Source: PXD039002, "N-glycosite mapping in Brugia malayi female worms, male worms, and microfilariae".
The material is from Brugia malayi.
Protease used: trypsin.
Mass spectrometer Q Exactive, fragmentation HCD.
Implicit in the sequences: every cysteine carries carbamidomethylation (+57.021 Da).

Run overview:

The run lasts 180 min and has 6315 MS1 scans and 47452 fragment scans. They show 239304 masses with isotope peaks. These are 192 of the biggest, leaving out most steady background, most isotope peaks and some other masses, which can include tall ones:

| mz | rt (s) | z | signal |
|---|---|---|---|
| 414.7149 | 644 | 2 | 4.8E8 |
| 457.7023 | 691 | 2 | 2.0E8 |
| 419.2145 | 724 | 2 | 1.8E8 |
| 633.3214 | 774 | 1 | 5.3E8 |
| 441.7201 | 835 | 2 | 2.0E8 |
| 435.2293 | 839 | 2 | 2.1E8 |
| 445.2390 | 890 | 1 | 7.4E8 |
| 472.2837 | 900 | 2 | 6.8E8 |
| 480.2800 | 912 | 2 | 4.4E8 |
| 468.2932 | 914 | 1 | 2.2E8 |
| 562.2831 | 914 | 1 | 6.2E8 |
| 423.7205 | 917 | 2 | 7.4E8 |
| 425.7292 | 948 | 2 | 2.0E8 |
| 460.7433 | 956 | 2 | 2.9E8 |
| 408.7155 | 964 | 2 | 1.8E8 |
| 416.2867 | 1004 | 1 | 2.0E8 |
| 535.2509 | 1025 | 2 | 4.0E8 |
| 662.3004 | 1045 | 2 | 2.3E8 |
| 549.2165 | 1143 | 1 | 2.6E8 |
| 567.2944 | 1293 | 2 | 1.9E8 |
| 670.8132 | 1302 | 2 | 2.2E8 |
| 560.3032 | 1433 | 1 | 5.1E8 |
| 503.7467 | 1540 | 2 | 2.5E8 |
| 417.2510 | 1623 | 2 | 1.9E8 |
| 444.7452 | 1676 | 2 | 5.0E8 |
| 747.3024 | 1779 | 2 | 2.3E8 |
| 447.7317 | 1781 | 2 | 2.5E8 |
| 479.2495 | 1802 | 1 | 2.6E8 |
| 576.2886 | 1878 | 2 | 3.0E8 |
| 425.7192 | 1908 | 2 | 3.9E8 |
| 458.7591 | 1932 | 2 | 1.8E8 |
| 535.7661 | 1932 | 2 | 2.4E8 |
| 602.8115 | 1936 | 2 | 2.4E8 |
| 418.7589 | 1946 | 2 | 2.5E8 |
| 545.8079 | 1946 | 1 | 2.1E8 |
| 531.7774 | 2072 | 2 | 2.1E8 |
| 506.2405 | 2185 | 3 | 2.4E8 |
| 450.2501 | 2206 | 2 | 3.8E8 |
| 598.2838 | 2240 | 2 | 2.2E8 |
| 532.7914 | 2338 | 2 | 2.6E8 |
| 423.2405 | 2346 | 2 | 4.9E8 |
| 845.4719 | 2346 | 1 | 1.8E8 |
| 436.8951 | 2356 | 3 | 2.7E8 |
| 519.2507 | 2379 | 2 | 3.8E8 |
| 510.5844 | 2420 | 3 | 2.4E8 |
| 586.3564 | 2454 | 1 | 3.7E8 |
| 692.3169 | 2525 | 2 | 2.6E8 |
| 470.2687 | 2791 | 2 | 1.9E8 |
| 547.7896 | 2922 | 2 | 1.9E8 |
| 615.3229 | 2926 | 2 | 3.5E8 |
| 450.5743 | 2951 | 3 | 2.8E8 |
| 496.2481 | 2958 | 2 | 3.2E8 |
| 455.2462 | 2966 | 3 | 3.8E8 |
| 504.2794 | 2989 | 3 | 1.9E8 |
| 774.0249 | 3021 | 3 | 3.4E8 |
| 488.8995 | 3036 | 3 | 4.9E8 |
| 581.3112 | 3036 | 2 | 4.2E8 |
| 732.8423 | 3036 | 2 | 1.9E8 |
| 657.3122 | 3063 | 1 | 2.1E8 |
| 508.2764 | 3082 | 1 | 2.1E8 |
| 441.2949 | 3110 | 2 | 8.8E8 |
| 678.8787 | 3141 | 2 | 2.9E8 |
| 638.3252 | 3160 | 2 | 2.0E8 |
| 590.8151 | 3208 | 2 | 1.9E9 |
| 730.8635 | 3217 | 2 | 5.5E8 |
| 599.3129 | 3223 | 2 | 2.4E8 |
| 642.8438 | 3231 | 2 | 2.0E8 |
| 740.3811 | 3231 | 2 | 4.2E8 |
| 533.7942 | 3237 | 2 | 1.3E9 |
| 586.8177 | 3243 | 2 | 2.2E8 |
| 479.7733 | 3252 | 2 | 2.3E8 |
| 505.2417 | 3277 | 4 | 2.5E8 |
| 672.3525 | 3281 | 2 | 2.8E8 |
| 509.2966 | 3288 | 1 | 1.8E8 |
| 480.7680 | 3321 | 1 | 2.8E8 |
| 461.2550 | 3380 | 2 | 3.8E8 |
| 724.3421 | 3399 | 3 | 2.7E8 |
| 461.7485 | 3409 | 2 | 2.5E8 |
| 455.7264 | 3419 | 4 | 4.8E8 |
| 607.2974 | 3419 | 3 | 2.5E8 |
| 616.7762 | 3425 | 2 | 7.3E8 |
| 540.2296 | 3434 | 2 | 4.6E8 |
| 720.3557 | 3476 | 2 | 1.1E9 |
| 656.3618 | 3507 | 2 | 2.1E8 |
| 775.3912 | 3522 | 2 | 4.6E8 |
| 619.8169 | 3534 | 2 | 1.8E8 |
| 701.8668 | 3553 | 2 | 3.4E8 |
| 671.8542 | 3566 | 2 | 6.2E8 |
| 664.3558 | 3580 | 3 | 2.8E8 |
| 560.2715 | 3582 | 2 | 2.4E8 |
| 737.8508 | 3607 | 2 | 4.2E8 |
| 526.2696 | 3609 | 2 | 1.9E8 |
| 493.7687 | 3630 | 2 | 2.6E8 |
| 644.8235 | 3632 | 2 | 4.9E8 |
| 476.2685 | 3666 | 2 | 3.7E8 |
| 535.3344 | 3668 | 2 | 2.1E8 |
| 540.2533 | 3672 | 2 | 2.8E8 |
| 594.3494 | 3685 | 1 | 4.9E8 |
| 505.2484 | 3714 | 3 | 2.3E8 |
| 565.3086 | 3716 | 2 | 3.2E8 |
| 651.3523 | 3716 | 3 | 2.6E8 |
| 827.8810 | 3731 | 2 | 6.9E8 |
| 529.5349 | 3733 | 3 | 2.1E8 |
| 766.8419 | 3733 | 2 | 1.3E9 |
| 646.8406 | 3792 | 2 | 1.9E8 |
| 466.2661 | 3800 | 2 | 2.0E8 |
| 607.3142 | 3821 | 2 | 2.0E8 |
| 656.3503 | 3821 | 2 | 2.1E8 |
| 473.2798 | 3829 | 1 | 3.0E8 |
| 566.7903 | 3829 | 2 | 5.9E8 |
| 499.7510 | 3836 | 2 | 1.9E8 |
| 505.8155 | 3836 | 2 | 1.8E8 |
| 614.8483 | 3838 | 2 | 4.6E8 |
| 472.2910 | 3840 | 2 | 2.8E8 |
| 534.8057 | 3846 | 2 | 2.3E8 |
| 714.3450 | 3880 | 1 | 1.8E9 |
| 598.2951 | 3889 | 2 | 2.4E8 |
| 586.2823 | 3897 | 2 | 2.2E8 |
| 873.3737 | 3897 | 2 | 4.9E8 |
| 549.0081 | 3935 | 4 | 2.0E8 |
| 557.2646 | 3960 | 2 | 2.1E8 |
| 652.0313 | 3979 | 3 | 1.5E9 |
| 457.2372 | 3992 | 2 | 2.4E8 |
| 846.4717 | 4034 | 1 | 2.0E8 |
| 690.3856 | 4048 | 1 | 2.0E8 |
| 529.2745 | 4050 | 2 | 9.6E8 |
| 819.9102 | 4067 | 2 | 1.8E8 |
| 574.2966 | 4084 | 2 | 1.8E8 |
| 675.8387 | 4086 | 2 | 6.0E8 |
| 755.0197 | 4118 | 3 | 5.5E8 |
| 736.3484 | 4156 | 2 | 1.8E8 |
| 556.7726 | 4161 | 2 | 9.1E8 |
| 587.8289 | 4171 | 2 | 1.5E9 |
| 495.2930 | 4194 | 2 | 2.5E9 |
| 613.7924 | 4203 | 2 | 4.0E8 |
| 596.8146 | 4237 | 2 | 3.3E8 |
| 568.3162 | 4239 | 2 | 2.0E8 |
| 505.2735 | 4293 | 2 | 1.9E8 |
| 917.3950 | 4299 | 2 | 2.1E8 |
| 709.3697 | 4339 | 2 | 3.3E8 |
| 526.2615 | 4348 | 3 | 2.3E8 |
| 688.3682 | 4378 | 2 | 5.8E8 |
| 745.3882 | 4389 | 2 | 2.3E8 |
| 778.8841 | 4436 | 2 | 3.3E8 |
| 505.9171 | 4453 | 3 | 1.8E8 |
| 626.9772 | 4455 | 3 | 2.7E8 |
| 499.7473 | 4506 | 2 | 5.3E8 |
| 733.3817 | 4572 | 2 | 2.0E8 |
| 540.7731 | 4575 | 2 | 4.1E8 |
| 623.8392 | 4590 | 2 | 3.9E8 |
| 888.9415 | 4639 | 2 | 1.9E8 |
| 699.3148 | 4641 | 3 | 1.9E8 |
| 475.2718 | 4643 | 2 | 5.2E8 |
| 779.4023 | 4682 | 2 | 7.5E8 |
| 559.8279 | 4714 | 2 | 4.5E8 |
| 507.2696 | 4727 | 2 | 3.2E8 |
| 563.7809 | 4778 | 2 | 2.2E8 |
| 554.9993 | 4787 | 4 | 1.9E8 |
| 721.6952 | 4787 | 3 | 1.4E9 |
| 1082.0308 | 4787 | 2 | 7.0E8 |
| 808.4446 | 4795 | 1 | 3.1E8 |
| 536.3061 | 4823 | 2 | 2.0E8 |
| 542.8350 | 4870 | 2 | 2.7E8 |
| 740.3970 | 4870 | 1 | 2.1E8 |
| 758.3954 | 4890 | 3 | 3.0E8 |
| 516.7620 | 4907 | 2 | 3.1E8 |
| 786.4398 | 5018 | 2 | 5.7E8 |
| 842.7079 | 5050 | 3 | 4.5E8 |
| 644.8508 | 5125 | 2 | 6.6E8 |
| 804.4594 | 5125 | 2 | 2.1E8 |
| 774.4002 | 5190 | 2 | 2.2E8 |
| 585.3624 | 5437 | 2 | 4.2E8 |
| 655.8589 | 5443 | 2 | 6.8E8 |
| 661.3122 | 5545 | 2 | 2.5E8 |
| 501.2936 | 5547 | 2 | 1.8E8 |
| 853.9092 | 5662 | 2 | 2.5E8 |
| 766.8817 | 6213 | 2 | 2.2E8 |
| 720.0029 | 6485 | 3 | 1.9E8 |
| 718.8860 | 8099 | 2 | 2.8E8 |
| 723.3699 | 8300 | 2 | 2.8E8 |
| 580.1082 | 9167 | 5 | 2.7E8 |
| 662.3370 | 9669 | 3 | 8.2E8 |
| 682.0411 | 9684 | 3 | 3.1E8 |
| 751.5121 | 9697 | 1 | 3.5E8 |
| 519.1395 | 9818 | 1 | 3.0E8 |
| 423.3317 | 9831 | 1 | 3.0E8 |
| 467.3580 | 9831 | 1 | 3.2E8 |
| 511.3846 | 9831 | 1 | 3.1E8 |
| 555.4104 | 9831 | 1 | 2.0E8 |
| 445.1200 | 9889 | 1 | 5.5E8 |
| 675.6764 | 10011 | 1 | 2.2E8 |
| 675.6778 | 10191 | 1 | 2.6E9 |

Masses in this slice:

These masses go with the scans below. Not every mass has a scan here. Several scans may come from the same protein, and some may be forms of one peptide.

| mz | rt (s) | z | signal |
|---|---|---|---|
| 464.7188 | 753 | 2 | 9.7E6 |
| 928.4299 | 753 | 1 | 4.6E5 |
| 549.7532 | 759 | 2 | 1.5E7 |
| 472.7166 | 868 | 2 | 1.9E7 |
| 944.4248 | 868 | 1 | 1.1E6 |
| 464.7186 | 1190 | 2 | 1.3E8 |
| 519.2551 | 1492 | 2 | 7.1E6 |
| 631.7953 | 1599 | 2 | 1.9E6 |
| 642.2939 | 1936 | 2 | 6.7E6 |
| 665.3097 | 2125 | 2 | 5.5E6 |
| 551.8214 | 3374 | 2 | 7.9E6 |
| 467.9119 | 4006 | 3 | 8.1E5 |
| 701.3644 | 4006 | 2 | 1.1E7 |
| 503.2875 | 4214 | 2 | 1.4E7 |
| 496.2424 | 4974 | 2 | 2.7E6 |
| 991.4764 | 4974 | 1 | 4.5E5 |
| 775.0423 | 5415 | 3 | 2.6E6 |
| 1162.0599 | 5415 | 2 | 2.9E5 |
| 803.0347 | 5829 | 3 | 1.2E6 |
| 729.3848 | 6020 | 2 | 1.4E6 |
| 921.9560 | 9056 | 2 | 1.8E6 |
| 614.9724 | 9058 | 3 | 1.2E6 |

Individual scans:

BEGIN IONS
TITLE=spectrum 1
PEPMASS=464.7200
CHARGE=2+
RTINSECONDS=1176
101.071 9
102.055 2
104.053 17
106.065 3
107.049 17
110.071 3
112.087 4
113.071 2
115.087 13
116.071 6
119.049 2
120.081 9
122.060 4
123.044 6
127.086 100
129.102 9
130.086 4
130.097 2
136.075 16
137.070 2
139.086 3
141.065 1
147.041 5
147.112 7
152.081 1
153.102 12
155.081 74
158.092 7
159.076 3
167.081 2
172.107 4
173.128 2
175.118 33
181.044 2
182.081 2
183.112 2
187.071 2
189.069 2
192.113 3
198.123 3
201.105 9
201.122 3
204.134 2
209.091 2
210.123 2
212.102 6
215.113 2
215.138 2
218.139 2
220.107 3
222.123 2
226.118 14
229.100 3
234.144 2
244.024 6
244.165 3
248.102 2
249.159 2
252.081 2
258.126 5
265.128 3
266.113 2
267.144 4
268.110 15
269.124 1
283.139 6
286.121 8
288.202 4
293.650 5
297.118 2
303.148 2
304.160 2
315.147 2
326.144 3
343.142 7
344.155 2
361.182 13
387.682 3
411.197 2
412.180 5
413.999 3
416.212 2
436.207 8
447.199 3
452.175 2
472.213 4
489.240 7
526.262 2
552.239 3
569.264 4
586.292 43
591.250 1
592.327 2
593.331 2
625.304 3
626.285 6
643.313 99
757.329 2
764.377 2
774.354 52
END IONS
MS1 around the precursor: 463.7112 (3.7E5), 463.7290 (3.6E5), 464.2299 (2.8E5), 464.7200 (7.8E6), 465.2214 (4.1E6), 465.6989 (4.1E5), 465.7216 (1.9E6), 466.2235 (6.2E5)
Assigned peaks: 101.07 imm. Q, 102.06 imm. E, 104.05 imm. M, 112.09 imm. R-NH3, 127.09 a2, 137.07 b2-H2O, 155.08 b2, 158.09 y1-NH3, 159.08 internal GE-CO, 175.12 y1, 187.07 internal GE, 189.07 internal MG, 198.12 internal PQ-CO, 201.11 internal PM-CO, 226.12 internal PQ, 229.10 internal PM, 258.13 a3, 268.11 b3-H2O, 283.14 internal GPQ, 286.12 b3, 293.65 y5^2, 304.16 y2, 315.15 a4, 343.14 b4, 344.16 y3-NH3, 361.18 y3, 387.68 y7^2, 412.18 internal PQGE, 436.21 y8^2, 472.21 y4-NH3, 489.24 y4, 569.26 y5-NH3, 586.29 y5, 625.30 y6-H2O, 626.29 y6-NH3, 643.31 y6, 757.33 y7-NH3, 774.35 y7
Sequence: GPMGPQGER, probability 0.99
Source protein: Bm10495 (Bm10495, A0A1P6CFM9)

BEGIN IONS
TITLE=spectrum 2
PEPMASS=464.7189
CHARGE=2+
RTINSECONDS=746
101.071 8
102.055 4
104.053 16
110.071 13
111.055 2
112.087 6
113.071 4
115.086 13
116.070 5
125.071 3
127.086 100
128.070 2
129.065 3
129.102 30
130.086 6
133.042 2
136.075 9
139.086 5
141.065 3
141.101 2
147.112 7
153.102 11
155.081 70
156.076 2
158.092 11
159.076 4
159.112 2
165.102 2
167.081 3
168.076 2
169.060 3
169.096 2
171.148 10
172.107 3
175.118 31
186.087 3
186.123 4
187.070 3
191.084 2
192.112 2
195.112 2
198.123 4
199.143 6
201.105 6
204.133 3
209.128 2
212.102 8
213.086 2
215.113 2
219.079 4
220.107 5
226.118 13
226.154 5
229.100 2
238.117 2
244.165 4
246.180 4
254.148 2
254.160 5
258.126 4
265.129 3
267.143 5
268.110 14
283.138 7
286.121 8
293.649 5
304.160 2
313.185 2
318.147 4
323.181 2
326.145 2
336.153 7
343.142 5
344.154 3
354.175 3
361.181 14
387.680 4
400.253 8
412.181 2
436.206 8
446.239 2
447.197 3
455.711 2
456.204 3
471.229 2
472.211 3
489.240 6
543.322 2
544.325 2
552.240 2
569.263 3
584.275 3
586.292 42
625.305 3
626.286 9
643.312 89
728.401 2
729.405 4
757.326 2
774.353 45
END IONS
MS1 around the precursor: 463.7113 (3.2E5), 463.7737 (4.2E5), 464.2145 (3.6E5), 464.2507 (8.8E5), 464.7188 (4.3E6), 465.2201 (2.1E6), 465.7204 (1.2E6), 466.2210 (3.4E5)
The same precursor as scan 1, but 7 min earlier. Recurring here: that scan's y3, y4, y5, y5^2, y6, y7, y7^2 and y8^2.
Assigned peaks: 101.07 imm. Q, 102.06 imm. E, 104.05 imm. M, 112.09 imm. R-NH3, 127.09 a2, 155.08 b2, 158.09 y1-NH3, 159.08 internal GE-CO, 169.06 internal GE-H2O, 175.12 y1, 186.09 internal QG, 187.07 internal GE, 198.12 internal PQ-CO, 201.11 internal PM-CO, 226.12 internal PQ, 229.10 internal PM, 258.13 a3, 268.11 b3-H2O, 283.14 internal GPQ, 286.12 b3, 293.65 y5^2, 304.16 y2, 343.14 b4, 344.15 y3-NH3, 361.18 y3, 387.68 y7^2, 412.18 internal PQGE, 436.21 y8^2, 455.71 p-H2O^2, 456.20 p-NH3^2, 471.23 y4-H2O, 472.21 y4-NH3, 489.24 y4, 569.26 y5-NH3, 586.29 y5, 625.31 y6-H2O, 626.29 y6-NH3, 643.31 y6, 757.33 y7-NH3, 774.35 y7
Sequence: GPMGPQGER, probability 0.99
Source protein: Bm10495 (Bm10495, A0A1P6CFM9)

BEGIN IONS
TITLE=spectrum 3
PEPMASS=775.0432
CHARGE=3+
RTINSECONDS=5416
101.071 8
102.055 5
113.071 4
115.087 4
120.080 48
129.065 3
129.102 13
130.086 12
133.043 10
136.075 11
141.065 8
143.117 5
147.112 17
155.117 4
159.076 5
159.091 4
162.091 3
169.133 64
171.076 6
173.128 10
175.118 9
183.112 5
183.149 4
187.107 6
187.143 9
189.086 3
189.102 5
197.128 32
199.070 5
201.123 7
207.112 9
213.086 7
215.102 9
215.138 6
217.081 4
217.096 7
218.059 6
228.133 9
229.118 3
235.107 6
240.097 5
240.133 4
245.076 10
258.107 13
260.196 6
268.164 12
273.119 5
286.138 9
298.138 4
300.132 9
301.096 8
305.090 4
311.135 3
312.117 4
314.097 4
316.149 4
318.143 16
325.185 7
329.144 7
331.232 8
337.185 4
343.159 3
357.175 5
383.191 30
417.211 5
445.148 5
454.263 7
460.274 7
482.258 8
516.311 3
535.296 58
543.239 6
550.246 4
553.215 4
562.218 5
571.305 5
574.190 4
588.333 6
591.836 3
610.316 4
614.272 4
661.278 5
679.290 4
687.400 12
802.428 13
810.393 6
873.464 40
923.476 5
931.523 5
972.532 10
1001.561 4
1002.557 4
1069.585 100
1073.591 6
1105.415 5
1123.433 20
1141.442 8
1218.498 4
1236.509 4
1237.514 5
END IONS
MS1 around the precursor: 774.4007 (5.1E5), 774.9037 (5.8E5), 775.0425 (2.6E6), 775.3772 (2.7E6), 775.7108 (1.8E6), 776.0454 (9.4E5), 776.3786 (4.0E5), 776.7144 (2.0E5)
Assigned peaks: 101.07 imm. Q, 102.06 imm. E, 120.08 imm. F, 129.10 y1-H2O, 130.09 y1-NH3, 133.04 imm. C(cam), 141.07 internal GT-H2O, 147.11 y1, 159.08 internal GT, 169.13 internal PV-CO, 171.08 internal ST-H2O, 173.13 internal TV-CO, 183.11 internal TV-H2O, 187.11 internal VD-CO, 187.14 internal TI-CO, 189.09 internal ST, 197.13 internal PV, 199.07 internal ES-H2O, 201.12 internal TV, 207.11 a2, 215.10 internal VD, 215.14 internal TI, 217.08 internal ES, 217.10 b2-H2O, 218.06 internal GC, 228.13 internal VQ, 235.11 b2, 240.10 internal QE-H2O, 245.08 internal DE, 258.11 internal QE, 260.20 y2, 268.16 internal PVA, 286.14 internal VAD, 298.14 internal TVD-H2O, 305.09 internal SGC, 311.14 internal QEA-H2O, 316.15 internal TVD, 318.14 b3-H2O, 329.14 internal QEA, 331.23 y3, 343.16 internal DVQ, 357.18 internal VQE, 383.19 internal PVAD, 417.21 b4-H2O, 460.27 y4, 482.26 internal PVADV, 535.30 y10^2, 550.25 b5, 571.31 y5-NH3, 588.33 y5, 591.84 y11^2, 610.32 internal PVADVQ, 661.28 b6-H2O, 679.29 b6, 687.40 y6, 802.43 y7, 873.46 y8, 972.53 y9, 1069.59 y10, 1123.43 b11-H2O, 1141.44 b11, 1236.51 b12-H2O, 1237.51 b12-H2O M+1
Sequence: FSTVDESGCGTIPVADVQEALK, probability 0.99
Source protein: BMA-PLST-1 (Bma-plst-1, A0A0H5S723)

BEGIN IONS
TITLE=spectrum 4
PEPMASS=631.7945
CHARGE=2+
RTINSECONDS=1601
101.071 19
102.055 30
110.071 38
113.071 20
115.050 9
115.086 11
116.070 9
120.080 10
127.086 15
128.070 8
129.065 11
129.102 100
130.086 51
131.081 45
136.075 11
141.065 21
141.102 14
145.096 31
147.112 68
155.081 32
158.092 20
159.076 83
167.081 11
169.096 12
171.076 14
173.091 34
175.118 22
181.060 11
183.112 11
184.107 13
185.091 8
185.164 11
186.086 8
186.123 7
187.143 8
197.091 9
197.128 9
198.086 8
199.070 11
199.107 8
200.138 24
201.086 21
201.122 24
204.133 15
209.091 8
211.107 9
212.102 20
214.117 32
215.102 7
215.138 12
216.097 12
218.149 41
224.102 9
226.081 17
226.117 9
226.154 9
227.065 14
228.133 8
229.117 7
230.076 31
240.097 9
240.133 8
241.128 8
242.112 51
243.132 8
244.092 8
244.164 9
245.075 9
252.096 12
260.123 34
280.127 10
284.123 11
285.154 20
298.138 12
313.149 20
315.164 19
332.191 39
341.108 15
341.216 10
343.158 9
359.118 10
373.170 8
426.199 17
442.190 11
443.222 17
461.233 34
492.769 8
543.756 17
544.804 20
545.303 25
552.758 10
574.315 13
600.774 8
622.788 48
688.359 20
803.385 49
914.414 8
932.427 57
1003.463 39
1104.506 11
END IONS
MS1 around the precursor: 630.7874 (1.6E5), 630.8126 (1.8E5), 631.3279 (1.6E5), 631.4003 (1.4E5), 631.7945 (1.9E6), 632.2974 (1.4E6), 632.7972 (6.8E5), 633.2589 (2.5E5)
Assigned peaks: 102.06 imm. E, 129.10 y1-H2O, 130.09 y1-NH3, 131.08 a2, 141.07 b2-H2O, 145.10 internal TA-CO, 147.11 y1, 155.08 internal TA-H2O, 158.09 internal NA-CO, 159.08 b2, 173.09 internal TA, 186.09 internal NA, 200.14 y2-H2O, 201.09 internal AE, 201.12 y2-NH3, 215.14 internal LE-CO, 216.10 internal EN-CO, 218.15 y2, 226.08 internal EN-H2O, 227.07 internal ED-H2O, 228.13 internal NL, 230.08 internal DN, 242.11 b3-H2O, 243.13 internal LE, 244.09 internal EN, 245.08 internal ED, 260.12 b3, 313.15 b4-H2O, 315.16 y3-NH3, 332.19 y3, 341.11 internal EDN-H2O, 343.16 internal DNL, 359.12 internal EDN, 442.19 b5-H2O, 443.22 y4-H2O, 461.23 y4, 543.76 y10-H2O^2, 552.76 y10^2, 574.32 y5, 622.79 p-H2O^2, 688.36 y6, 803.39 y7, 914.41 y8-H2O, 932.43 y8, 1003.46 y9, 1104.51 y10
Sequence: TGTAEDNLENAK, probability 0.99
Source protein: BMA-PLST-1 (Bma-plst-1, A0A0H5S723)

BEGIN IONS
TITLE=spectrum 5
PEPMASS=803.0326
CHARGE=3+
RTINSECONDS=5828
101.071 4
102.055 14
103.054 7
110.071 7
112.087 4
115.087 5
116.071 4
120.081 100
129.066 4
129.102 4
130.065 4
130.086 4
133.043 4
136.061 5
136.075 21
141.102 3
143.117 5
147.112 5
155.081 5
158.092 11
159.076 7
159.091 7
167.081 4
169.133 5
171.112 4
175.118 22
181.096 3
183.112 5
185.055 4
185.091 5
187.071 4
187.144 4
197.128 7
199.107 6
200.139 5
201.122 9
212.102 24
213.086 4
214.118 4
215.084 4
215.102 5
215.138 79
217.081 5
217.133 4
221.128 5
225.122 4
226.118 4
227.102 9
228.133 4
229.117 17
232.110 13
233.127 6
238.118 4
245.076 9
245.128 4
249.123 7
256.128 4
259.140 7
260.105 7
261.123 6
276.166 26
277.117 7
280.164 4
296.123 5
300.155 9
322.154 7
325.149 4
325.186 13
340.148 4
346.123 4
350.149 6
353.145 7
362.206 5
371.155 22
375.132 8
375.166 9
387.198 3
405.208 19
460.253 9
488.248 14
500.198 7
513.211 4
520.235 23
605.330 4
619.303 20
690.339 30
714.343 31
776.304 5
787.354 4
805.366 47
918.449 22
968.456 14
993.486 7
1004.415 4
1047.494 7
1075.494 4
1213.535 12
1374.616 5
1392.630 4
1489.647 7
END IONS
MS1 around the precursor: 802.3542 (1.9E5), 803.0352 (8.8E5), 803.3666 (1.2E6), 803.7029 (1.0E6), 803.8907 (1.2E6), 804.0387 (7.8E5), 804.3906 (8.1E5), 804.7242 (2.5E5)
Assigned peaks: 102.06 imm. E, 112.09 imm. R-NH3, 120.08 imm. F, 136.08 imm. Y, 143.12 internal AV-CO, 155.08 internal PG, 158.09 y1-NH3, 159.08 internal GT, 171.11 internal AV, 175.12 y1, 187.07 internal DA, 199.11 internal PE-CO, 200.14 internal NL-CO, 201.12 internal ID-CO, 212.10 internal PN, 215.10 internal VD, 217.08 internal TD, 227.10 internal PE, 228.13 internal NL, 229.12 internal ID, 233.13 a2, 238.12 internal PGT-H2O, 245.08 internal DE, 249.12 internal EF-CO, 256.13 internal PGT, 259.14 y2-NH3, 261.12 b2, 276.17 y2, 277.12 internal EF, 300.16 internal IDA, 325.19 internal PNL, 346.12 internal TDE, 371.16 internal PGTD, 375.17 b3, 387.20 y3-H2O, 405.21 y3, 460.25 a4, 488.25 b4, 500.20 internal PGTDE, 520.24 y4, 619.30 y5, 690.34 y6, 714.34 b6, 787.35 y7-H2O, 805.37 y7, 918.45 y8, 1047.49 y9, 1213.54 b11, 1489.65 b13
Sequence: YPNLPEPGTDEFEIDAVDETR, probability 0.99
Source protein: BMA-PLST-1 (Bma-plst-1, A0A0H5S723)

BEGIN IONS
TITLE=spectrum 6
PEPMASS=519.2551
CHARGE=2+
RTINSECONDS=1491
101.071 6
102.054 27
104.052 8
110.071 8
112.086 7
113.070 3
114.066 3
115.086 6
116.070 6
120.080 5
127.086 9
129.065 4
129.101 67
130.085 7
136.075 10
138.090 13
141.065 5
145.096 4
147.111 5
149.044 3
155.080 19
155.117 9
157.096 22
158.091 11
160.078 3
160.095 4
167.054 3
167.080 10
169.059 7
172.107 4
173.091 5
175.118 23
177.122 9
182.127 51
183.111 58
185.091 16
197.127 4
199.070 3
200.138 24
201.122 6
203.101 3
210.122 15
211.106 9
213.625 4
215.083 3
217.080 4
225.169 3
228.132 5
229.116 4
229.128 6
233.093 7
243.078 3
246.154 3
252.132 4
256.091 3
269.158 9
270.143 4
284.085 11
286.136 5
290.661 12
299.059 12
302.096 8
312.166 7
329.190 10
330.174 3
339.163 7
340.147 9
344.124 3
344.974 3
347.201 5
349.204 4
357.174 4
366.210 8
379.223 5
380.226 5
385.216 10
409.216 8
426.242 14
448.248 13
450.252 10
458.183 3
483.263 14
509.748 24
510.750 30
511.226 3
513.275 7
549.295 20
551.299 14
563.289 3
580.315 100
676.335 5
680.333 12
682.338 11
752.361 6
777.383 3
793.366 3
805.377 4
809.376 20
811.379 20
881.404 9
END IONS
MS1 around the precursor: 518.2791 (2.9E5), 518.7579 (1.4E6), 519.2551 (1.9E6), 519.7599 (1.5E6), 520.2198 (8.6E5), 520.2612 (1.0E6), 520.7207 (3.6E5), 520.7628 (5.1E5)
Assigned peaks: 102.05 imm. E, 112.09 imm. R-NH3, 129.10 a2, 157.10 b2, 158.09 y1-NH3, 175.12 y1, 252.13 internal PGP, 284.09 internal EGD-H2O, 286.14 b3, 290.66 y6^2, 302.10 internal EGD, 312.17 y3-NH3, 329.19 y3, 409.22 y4-NH3, 426.24 y4, 458.18 b5, 483.26 y5, 563.29 y6-NH3, 580.32 y6, 752.36 y8, 881.40 y9
Sequence: GVEGDPGPPGR, probability 0.99
Source protein: Bm10495 (Bm10495, A0A1P6CFM9)

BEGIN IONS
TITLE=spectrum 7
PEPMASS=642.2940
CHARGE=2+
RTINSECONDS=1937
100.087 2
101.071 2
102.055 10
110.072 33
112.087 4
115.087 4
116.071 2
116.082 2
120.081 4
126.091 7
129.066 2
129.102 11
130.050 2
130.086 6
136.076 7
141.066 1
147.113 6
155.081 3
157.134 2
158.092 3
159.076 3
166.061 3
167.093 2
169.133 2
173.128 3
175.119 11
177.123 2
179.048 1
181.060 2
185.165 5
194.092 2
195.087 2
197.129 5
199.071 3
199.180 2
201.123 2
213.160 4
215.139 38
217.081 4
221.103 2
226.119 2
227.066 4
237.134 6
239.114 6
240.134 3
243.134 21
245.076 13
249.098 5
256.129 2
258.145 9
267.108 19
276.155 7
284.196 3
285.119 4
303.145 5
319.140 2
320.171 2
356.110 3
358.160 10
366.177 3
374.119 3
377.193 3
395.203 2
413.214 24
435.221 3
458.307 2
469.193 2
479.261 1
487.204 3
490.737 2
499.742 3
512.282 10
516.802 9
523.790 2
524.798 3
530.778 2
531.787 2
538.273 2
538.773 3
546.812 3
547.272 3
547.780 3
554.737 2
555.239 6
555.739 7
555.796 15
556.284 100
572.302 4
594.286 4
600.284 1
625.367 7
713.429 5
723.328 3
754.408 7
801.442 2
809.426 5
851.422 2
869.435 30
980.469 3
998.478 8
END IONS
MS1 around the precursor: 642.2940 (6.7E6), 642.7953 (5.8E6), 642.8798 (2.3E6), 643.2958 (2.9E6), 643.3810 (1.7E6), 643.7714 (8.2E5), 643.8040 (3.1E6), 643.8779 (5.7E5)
Assigned peaks: no assignments
Sequence: unassigned

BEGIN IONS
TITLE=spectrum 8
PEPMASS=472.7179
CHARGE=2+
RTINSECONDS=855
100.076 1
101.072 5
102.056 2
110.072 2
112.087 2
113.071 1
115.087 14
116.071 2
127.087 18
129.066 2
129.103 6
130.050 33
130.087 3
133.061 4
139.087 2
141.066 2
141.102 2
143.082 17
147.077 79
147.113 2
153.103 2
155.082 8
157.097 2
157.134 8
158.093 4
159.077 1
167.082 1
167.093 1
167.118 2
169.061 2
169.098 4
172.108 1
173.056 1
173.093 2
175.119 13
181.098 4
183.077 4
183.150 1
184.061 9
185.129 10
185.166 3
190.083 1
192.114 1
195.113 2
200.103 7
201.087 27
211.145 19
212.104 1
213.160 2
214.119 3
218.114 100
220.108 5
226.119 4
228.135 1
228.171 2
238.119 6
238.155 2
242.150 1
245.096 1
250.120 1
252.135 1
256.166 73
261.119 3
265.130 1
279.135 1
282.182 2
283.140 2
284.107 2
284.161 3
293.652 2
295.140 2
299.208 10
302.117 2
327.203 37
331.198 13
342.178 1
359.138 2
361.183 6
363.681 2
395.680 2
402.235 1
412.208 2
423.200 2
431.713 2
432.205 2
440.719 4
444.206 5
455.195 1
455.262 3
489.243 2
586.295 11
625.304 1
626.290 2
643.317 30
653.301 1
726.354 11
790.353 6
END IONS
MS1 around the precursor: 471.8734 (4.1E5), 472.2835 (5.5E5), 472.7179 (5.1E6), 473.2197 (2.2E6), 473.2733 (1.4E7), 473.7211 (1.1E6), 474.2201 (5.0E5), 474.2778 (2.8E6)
Relative to scan 1, the neutral mass is about 16.00 Da heavier. Recurring here: scan 1's b2, y1, y3, y4, y5, y5^2 and y6. Moved by the same mass, divided by the ion's charge: that scan's b3 to 302.12, b4 to 359.14, y7 to 790.35, y7^2 to 395.68, y8^2 to 444.21.
Assigned peaks: 101.07 imm. Q, 102.06 imm. E, 112.09 imm. R-NH3, 127.09 a2, 155.08 b2, 158.09 y1-NH3, 175.12 y1, 238.12 b3-CH4SO, 284.11 b3-H2O, 293.65 y5^2, 295.14 b4-CH4SO, 302.12 b3, 359.14 b4, 361.18 y3, 363.68 y7-CH4SO^2, 395.68 y7^2, 412.21 y8-CH4SO^2, 440.72 p-CH4SO^2, 444.21 y8^2, 489.24 y4, 586.30 y5, 625.30 y6-H2O, 626.29 y6-NH3, 643.32 y6, 726.35 y7-CH4SO, 790.35 y7
Sequence: GPM[Oxidation]GPQGER, probability 0.99
Source protein: Bm10495 (Bm10495, A0A1P6CFM9)

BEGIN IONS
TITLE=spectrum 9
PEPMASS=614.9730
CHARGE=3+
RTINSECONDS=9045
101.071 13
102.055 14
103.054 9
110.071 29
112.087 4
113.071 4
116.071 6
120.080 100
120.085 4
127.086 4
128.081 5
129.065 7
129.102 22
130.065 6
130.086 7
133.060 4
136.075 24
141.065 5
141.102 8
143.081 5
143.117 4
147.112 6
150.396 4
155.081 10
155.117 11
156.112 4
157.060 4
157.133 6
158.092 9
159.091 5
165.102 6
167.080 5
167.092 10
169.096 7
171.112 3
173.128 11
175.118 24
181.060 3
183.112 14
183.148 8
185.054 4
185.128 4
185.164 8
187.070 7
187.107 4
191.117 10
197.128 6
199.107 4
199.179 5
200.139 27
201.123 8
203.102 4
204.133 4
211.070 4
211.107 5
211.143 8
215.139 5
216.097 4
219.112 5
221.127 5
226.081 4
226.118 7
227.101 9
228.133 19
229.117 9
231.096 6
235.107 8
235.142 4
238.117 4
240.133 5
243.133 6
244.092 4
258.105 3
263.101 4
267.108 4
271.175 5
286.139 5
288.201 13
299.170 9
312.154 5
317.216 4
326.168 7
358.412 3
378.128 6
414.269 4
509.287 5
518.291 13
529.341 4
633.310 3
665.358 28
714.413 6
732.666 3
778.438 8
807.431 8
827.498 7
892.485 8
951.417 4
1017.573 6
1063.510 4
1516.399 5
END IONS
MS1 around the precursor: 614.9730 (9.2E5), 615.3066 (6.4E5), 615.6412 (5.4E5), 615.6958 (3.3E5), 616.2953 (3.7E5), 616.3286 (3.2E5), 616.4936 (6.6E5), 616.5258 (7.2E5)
Assigned peaks: 101.07 imm. Q, 102.06 imm. E, 112.09 imm. R-NH3, 120.08 imm. F, 158.09 y1-NH3, 175.12 y1, 200.14 a2, 211.11 b2-NH3, 228.13 b2, 271.18 a3, 288.20 y2, 299.17 b3, 378.13 internal FDD, 518.29 y4, 633.31 y10-NH3^2, 665.36 y5, 778.44 y6, 892.49 y7, 951.42 b8
Sequence: NLAFDDFQNLFTELR, probability 0.99
Source protein: BMA-PLST-1 (Bma-plst-1, A0A0H5S723)

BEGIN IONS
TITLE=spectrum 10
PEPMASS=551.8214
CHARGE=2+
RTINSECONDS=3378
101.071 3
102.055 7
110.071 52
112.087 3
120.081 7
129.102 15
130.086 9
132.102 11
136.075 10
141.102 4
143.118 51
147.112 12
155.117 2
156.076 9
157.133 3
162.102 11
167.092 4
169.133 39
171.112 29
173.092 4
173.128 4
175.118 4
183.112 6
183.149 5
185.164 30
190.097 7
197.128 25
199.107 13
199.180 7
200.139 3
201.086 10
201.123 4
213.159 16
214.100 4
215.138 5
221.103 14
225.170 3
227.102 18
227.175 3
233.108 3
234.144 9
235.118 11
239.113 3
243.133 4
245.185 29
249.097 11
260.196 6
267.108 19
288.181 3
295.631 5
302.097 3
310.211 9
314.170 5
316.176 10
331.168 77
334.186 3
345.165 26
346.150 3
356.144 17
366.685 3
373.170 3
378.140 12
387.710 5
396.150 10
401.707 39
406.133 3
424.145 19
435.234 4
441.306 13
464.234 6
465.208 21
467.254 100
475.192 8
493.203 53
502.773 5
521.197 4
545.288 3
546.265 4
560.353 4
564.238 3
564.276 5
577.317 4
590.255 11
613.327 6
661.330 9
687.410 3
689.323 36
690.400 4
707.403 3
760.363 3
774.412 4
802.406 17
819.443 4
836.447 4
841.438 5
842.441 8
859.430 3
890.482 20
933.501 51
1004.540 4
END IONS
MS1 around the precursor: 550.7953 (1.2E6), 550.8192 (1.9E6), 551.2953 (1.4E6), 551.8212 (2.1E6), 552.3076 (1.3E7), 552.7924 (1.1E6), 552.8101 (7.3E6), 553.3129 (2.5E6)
Assigned peaks: 102.06 imm. E, 129.10 y1-H2O, 130.09 y1-NH3, 147.11 y1, 185.16 a2, 213.16 b2, 234.14 y2, 464.23 y4, 577.32 y5, 690.40 y6, 819.44 y7, 890.48 y8
Sequence: VIAELITESK, probability 0.90
Source protein: Bm5192 (Bma-vha-20, A0A0H5S2A1)

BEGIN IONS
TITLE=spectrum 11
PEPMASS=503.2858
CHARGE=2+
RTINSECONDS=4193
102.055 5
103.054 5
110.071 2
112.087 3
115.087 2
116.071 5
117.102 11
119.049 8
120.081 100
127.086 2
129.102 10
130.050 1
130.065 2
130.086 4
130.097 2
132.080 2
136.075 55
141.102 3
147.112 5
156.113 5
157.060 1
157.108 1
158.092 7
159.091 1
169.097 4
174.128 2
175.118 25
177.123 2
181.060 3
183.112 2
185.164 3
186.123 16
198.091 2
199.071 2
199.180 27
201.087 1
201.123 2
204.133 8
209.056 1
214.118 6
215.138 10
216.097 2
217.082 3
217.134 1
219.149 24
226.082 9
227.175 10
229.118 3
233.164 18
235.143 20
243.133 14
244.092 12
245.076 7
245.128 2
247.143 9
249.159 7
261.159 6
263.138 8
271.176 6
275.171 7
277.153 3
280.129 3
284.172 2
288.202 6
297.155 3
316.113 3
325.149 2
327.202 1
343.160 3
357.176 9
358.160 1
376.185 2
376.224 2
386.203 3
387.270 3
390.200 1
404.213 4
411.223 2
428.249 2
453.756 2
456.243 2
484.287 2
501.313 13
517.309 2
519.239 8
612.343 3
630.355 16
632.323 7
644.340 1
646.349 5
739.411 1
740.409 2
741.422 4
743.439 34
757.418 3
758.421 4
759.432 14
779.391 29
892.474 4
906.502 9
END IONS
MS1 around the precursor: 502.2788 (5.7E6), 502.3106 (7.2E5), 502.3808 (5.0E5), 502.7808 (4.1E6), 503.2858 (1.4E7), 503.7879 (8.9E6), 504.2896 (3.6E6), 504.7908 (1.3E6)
Assigned peaks: 102.06 imm. E, 120.08 imm. F, 129.10 y1-H2O, 130.09 y1-NH3, 147.11 y1, 186.12 y2-H2O, 199.18 a2, 204.13 y2, 227.18 b2, 275.17 y3, 316.11 internal DEA, 358.16 internal IDE, 376.19 internal FID, 386.20 y4-H2O, 390.20 y7^2, 404.21 y4, 519.24 y5, 632.32 y6, 779.39 y7, 892.47 y8
Sequence: LLFIDEAGK, probability 0.99
Source protein: N-acetyl-D-glucosamine kinase (Bm6204, A0A0K0JM48)

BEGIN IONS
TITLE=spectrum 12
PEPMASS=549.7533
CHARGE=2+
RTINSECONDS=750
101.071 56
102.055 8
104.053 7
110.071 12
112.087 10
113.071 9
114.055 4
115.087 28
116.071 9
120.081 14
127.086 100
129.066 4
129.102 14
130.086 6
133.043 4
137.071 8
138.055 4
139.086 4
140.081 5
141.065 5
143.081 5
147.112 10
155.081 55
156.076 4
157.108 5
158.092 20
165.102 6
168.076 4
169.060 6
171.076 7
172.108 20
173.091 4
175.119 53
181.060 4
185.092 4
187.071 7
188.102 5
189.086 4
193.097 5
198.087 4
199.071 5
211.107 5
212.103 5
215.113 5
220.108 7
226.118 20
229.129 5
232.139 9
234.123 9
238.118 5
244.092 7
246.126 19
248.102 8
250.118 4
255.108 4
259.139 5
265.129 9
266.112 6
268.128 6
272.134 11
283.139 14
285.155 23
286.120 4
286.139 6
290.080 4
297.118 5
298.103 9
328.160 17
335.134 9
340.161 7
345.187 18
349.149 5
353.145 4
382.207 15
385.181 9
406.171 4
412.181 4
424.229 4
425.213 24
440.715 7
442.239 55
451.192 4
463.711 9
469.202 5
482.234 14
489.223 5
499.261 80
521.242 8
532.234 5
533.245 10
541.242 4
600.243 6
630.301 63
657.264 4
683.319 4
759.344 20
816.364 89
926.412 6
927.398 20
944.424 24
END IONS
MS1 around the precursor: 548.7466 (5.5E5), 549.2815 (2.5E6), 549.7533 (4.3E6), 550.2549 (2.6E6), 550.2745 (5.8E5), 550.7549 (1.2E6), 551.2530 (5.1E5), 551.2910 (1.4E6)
Assigned peaks: 101.07 imm. Q, 102.06 imm. E, 104.05 imm. M, 112.09 imm. R-NH3, 127.09 a2, 137.07 b2-H2O, 143.08 internal P[Oxidation]G-CO, 155.08 b2, 157.11 y1-H2O, 158.09 y1-NH3, 169.06 internal GE-H2O, 171.08 internal P[Oxidation]G, 175.12 y1, 187.07 internal GE, 211.11 internal PP[Oxidation], 215.11 y2-NH3, 226.12 internal PQ, 232.14 y2, 265.13 b3-H2O, 266.11 b3-NH3, 268.13 internal GPP[Oxidation], 283.14 b3, 286.12 internal MGP, 328.16 y3-NH3, 340.16 b4, 345.19 y3, 412.18 internal PQGE, 424.23 y4-H2O, 425.21 y4-NH3, 442.24 y4, 451.19 b5-H2O, 463.71 y9-H2O^2, 469.20 b5, 482.23 y5-NH3, 499.26 y5, 521.24 y10^2, 541.24 p-NH3^2, 600.24 b6, 630.30 y6, 657.26 b7, 759.34 y7, 816.36 y8, 926.41 y9-H2O, 927.40 y9-NH3, 944.42 y9
Sequence: GPQGEMGPP[Oxidation]GR, probability 0.99
Source protein: Bm10495 (Bm10495, A0A1P6CFM9)

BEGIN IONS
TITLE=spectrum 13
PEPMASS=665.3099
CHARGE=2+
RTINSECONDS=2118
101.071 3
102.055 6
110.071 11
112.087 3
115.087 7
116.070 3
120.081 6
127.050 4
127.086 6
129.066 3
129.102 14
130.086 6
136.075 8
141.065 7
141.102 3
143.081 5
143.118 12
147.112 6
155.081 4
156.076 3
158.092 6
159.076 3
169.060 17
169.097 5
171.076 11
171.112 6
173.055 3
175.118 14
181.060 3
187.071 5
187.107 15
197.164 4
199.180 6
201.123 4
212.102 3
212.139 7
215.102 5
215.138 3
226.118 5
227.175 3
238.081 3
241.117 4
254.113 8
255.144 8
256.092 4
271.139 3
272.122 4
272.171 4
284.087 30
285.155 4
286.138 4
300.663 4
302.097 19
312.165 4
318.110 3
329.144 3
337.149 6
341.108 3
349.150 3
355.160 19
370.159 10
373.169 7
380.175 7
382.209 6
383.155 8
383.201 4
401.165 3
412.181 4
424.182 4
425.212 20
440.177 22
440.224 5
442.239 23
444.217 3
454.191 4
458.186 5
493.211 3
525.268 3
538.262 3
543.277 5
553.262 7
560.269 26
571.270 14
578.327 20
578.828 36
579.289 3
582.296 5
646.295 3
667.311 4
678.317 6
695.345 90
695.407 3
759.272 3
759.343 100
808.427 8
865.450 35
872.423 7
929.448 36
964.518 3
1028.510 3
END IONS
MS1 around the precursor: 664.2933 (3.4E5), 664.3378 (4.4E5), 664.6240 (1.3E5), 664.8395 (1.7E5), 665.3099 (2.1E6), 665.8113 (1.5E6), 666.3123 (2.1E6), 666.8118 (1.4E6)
Assigned peaks: 102.06 a1, 112.09 imm. R-NH3, 158.09 y1-NH3, 159.08 a2, 169.06 b2-H2O, 175.12 y1, 187.07 b2, 255.14 y2-NH3, 272.12 internal GDV, 272.17 y2, 284.09 b3-H2O, 302.10 b3, 312.17 y3-NH3, 318.11 internal P[Oxidation]GM[Oxidation], 329.14 internal GDVG, 373.17 a4, 380.18 y7^2, 383.16 b4-H2O, 401.17 b4, 425.21 y4-NH3, 440.18 b5-H2O, 442.24 y4, 458.19 b5, 543.28 a6, 553.26 b6-H2O, 571.27 b6, 582.30 y6-CH4SO, 646.30 y6, 695.35 y7-CH4SO, 759.34 y7, 808.43 y8-CH4SO, 865.45 y9-CH4SO, 872.42 y8, 929.45 y9, 964.52 y10-CH4SO, 1028.51 y10
Sequence: EGDVGLP[Oxidation]GM[Oxidation]P[Oxidation]GPR, probability 0.75
Source protein: Bm10495 (Bm10495, A0A1P6CFM9), if the peptide is right

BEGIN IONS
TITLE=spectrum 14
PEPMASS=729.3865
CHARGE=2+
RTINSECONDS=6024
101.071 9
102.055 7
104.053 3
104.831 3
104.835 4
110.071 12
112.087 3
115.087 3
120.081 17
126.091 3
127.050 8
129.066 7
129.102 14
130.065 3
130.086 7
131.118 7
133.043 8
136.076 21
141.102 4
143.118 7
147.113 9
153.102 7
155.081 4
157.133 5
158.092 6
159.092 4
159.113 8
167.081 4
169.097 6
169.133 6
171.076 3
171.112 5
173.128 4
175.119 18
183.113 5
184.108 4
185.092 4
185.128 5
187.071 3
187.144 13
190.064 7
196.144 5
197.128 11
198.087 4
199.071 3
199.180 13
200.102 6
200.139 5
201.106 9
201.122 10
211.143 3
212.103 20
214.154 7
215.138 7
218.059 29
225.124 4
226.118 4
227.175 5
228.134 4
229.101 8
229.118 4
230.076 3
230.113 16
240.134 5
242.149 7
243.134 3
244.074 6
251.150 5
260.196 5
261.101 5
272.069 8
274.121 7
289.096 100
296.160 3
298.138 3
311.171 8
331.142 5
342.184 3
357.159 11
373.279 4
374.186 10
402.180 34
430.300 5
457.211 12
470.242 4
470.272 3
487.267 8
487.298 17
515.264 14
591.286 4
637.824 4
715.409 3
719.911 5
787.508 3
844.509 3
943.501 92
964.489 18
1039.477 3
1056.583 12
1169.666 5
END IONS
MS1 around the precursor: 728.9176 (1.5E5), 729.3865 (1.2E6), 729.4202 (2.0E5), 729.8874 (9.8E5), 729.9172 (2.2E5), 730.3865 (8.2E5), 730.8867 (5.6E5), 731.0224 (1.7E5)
Assigned peaks: 101.07 imm. Q, 104.05 imm. M, 112.09 imm. R-NH3, 133.04 a1, 158.09 y1-NH3, 175.12 y1, 190.06 a2, 218.06 b2, 242.15 internal GAL, 261.10 a3, 289.10 b3, 342.18 internal IPM, 374.19 a4, 402.18 b4, 457.21 internal PMLD, 470.27 y4-NH3, 487.27 a5, 487.30 y4, 515.26 b5, 715.41 y6, 943.50 y8, 1056.58 y9, 1169.67 y10
Sequence: CGALIPMLDLAQR, probability 0.99
Source protein: Bm4310 (Bm4310, A0A0H5RZR5)

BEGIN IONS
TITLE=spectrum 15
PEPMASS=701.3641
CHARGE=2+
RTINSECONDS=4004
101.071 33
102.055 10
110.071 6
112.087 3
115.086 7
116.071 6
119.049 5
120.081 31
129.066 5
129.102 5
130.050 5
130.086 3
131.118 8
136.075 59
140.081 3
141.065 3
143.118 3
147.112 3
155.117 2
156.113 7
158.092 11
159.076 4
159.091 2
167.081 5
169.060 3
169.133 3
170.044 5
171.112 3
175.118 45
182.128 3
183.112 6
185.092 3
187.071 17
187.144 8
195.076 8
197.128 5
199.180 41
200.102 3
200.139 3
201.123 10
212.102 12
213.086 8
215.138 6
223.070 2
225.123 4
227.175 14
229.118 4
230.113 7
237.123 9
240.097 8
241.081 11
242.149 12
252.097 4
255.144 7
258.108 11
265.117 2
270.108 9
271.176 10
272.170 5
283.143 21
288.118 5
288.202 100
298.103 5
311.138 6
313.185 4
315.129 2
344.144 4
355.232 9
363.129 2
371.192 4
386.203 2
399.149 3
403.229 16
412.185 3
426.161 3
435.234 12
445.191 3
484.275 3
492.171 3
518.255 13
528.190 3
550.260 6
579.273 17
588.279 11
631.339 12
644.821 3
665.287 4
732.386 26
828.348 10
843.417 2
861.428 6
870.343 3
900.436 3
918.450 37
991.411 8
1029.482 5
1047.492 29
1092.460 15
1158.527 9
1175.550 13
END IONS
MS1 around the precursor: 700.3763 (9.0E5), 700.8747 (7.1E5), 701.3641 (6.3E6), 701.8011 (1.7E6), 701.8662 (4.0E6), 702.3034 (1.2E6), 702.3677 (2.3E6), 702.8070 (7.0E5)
Assigned peaks: 101.07 imm. Q, 102.06 imm. E, 112.09 imm. R-NH3, 158.09 y1-NH3, 159.08 internal EG-CO, 169.06 internal EG-H2O, 175.12 y1, 187.07 internal EG, 187.14 internal TL-CO, 197.13 internal TL-H2O, 199.18 a2, 201.12 internal LD-CO, 215.14 internal TL, 227.18 b2, 229.12 internal LD, 230.11 internal QE-CO, 240.10 internal QE-H2O, 242.15 internal LQ, 258.11 internal QE, 270.11 internal GET-H2O, 271.18 y2-NH3, 288.12 internal GET, 288.20 y2, 315.13 internal QEG, 344.14 internal LDD, 355.23 b3, 371.19 internal LQE, 386.20 y3-NH3, 403.23 y3, 445.19 internal TLDD, 484.28 b4, 518.26 y4, 579.27 y10-H2O^2, 588.28 y10^2, 631.34 y5, 644.82 y11^2, 732.39 y6, 843.42 y7-H2O, 861.43 y7, 900.44 y8-H2O, 918.45 y8, 1029.48 y9-H2O, 1047.49 y9, 1158.53 y10-NH3, 1175.55 y10
Sequence: LLQEGETLDDLR, probability 0.99
Source protein: BMA-PLST-1 (Bma-plst-1, A0A0H5S723)
Probably co-isolated: YFTYYDDYPR (2+), giving 272.17 y2, 311.14 b2, 412.19 b3, 435.23 y3, 550.26 y4, 665.29 y5, 828.35 y6, 991.41 y7, 1092.46 y8

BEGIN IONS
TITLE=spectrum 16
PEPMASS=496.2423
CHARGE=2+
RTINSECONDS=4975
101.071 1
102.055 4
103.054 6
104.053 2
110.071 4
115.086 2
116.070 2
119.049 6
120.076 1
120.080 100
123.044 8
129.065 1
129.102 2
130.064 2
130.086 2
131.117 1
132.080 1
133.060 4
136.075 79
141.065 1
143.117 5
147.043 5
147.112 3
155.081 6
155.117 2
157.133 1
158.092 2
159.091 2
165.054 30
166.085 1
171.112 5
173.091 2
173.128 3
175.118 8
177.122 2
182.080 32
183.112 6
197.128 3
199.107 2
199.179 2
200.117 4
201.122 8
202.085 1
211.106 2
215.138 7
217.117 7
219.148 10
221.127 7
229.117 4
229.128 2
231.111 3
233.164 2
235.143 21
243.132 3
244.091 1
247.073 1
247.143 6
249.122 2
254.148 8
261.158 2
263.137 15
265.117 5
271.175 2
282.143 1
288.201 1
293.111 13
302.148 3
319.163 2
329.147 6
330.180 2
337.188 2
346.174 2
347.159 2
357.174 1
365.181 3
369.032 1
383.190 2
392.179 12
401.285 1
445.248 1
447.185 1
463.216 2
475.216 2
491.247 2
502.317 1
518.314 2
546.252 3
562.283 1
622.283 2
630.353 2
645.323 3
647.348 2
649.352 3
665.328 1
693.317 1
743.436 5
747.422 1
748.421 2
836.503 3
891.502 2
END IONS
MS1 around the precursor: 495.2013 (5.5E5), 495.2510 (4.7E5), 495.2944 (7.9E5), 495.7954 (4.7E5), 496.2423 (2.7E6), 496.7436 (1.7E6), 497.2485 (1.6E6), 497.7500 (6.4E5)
Assigned peaks: 102.06 imm. E, 120.08 imm. F, 136.08 imm. Y, 143.12 internal VA-CO, 155.08 internal AT-H2O, 171.11 internal VA, 173.09 internal AT, 182.08 y1, 201.12 internal EV-CO, 211.11 internal EV-H2O, 221.13 internal TF-CO, 229.12 internal EV, 231.11 internal TF-H2O, 235.14 a2, 249.12 internal TF, 263.14 b2, 265.12 internal YE-CO, 293.11 internal YE, 329.15 y2, 392.18 b3, 463.22 internal YEVA, 491.25 b4, 562.28 b5, 645.32 b6-H2O
Sequence: VYEVATFY, probability 0.98
Source protein: Bm4310 (Bm4310, A0A0H5RZR5)

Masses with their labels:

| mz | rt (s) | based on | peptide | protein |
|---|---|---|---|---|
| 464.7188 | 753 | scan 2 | GPMGPQGER | Bm10495 (A0A1P6CFM9) |
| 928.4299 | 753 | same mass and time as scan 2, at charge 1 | GPMGPQGER | Bm10495 (A0A1P6CFM9) |
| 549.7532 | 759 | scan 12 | GPQGEMGPP[Oxidation]GR | Bm10495 (A0A1P6CFM9) |
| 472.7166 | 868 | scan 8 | GPM[Oxidation]GPQGER | Bm10495 (A0A1P6CFM9) |
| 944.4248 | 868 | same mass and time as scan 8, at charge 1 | GPM[Oxidation]GPQGER | Bm10495 (A0A1P6CFM9) |
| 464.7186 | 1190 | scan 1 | GPMGPQGER | Bm10495 (A0A1P6CFM9) |
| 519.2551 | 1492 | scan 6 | GVEGDPGPPGR | Bm10495 (A0A1P6CFM9) |
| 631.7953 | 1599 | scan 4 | TGTAEDNLENAK | Bma-plst-1 |
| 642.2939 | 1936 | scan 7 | unlabelled | - |
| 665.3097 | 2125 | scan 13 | EGDVGLP[Oxidation]GM[Oxidation]P[Oxidation]GPR (uncertain) | Bm10495 (A0A1P6CFM9), if the peptide is right |
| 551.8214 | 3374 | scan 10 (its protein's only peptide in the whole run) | VIAELITESK | Bma-vha-20 (rests on one peptide) |
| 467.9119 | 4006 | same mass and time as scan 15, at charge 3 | LLQEGETLDDLR | Bma-plst-1 |
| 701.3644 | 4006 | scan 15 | LLQEGETLDDLR | Bma-plst-1 |
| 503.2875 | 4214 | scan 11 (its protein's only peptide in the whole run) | LLFIDEAGK | N-acetyl-D-glucosamine kinase (A0A0K0JM48) (rests on one peptide) |
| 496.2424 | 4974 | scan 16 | VYEVATFY | Bm4310 (A0A0H5RZR5) |
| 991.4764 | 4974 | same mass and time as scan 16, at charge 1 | VYEVATFY | Bm4310 (A0A0H5RZR5) |
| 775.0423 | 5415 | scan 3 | FSTVDESGCGTIPVADVQEALK | Bma-plst-1 |
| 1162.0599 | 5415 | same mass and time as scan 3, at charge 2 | FSTVDESGCGTIPVADVQEALK | Bma-plst-1 |
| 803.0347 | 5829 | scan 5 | YPNLPEPGTDEFEIDAVDETR | Bma-plst-1 |
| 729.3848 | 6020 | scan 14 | CGALIPMLDLAQR | Bm4310 (A0A0H5RZR5) |
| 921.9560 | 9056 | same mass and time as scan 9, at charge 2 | NLAFDDFQNLFTELR | Bma-plst-1 |
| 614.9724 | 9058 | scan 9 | NLAFDDFQNLFTELR | Bma-plst-1 |

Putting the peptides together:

- Scans 1, 2, 6, 8 and 12: 3 peptides of Bm10495 (Bm10495, A0A1P6CFM9). These scans cover residues 27-37 and 51-70 of its 75 residues. Scan 13 may belong here too.
- Scans 3, 4, 5, 9 and 15: 5 peptides of BMA-PLST-1 (Bma-plst-1, A0A0H5S723). These scans cover residues 70-91, 114-128, 299-310, 416-436 and 613-624 of its 681 residues.
- Scans 14 and 16: 2 peptides of Bm4310 (Bm4310, A0A0H5RZR5). These scans cover residues 76-88 and 112-119 of its 249 residues.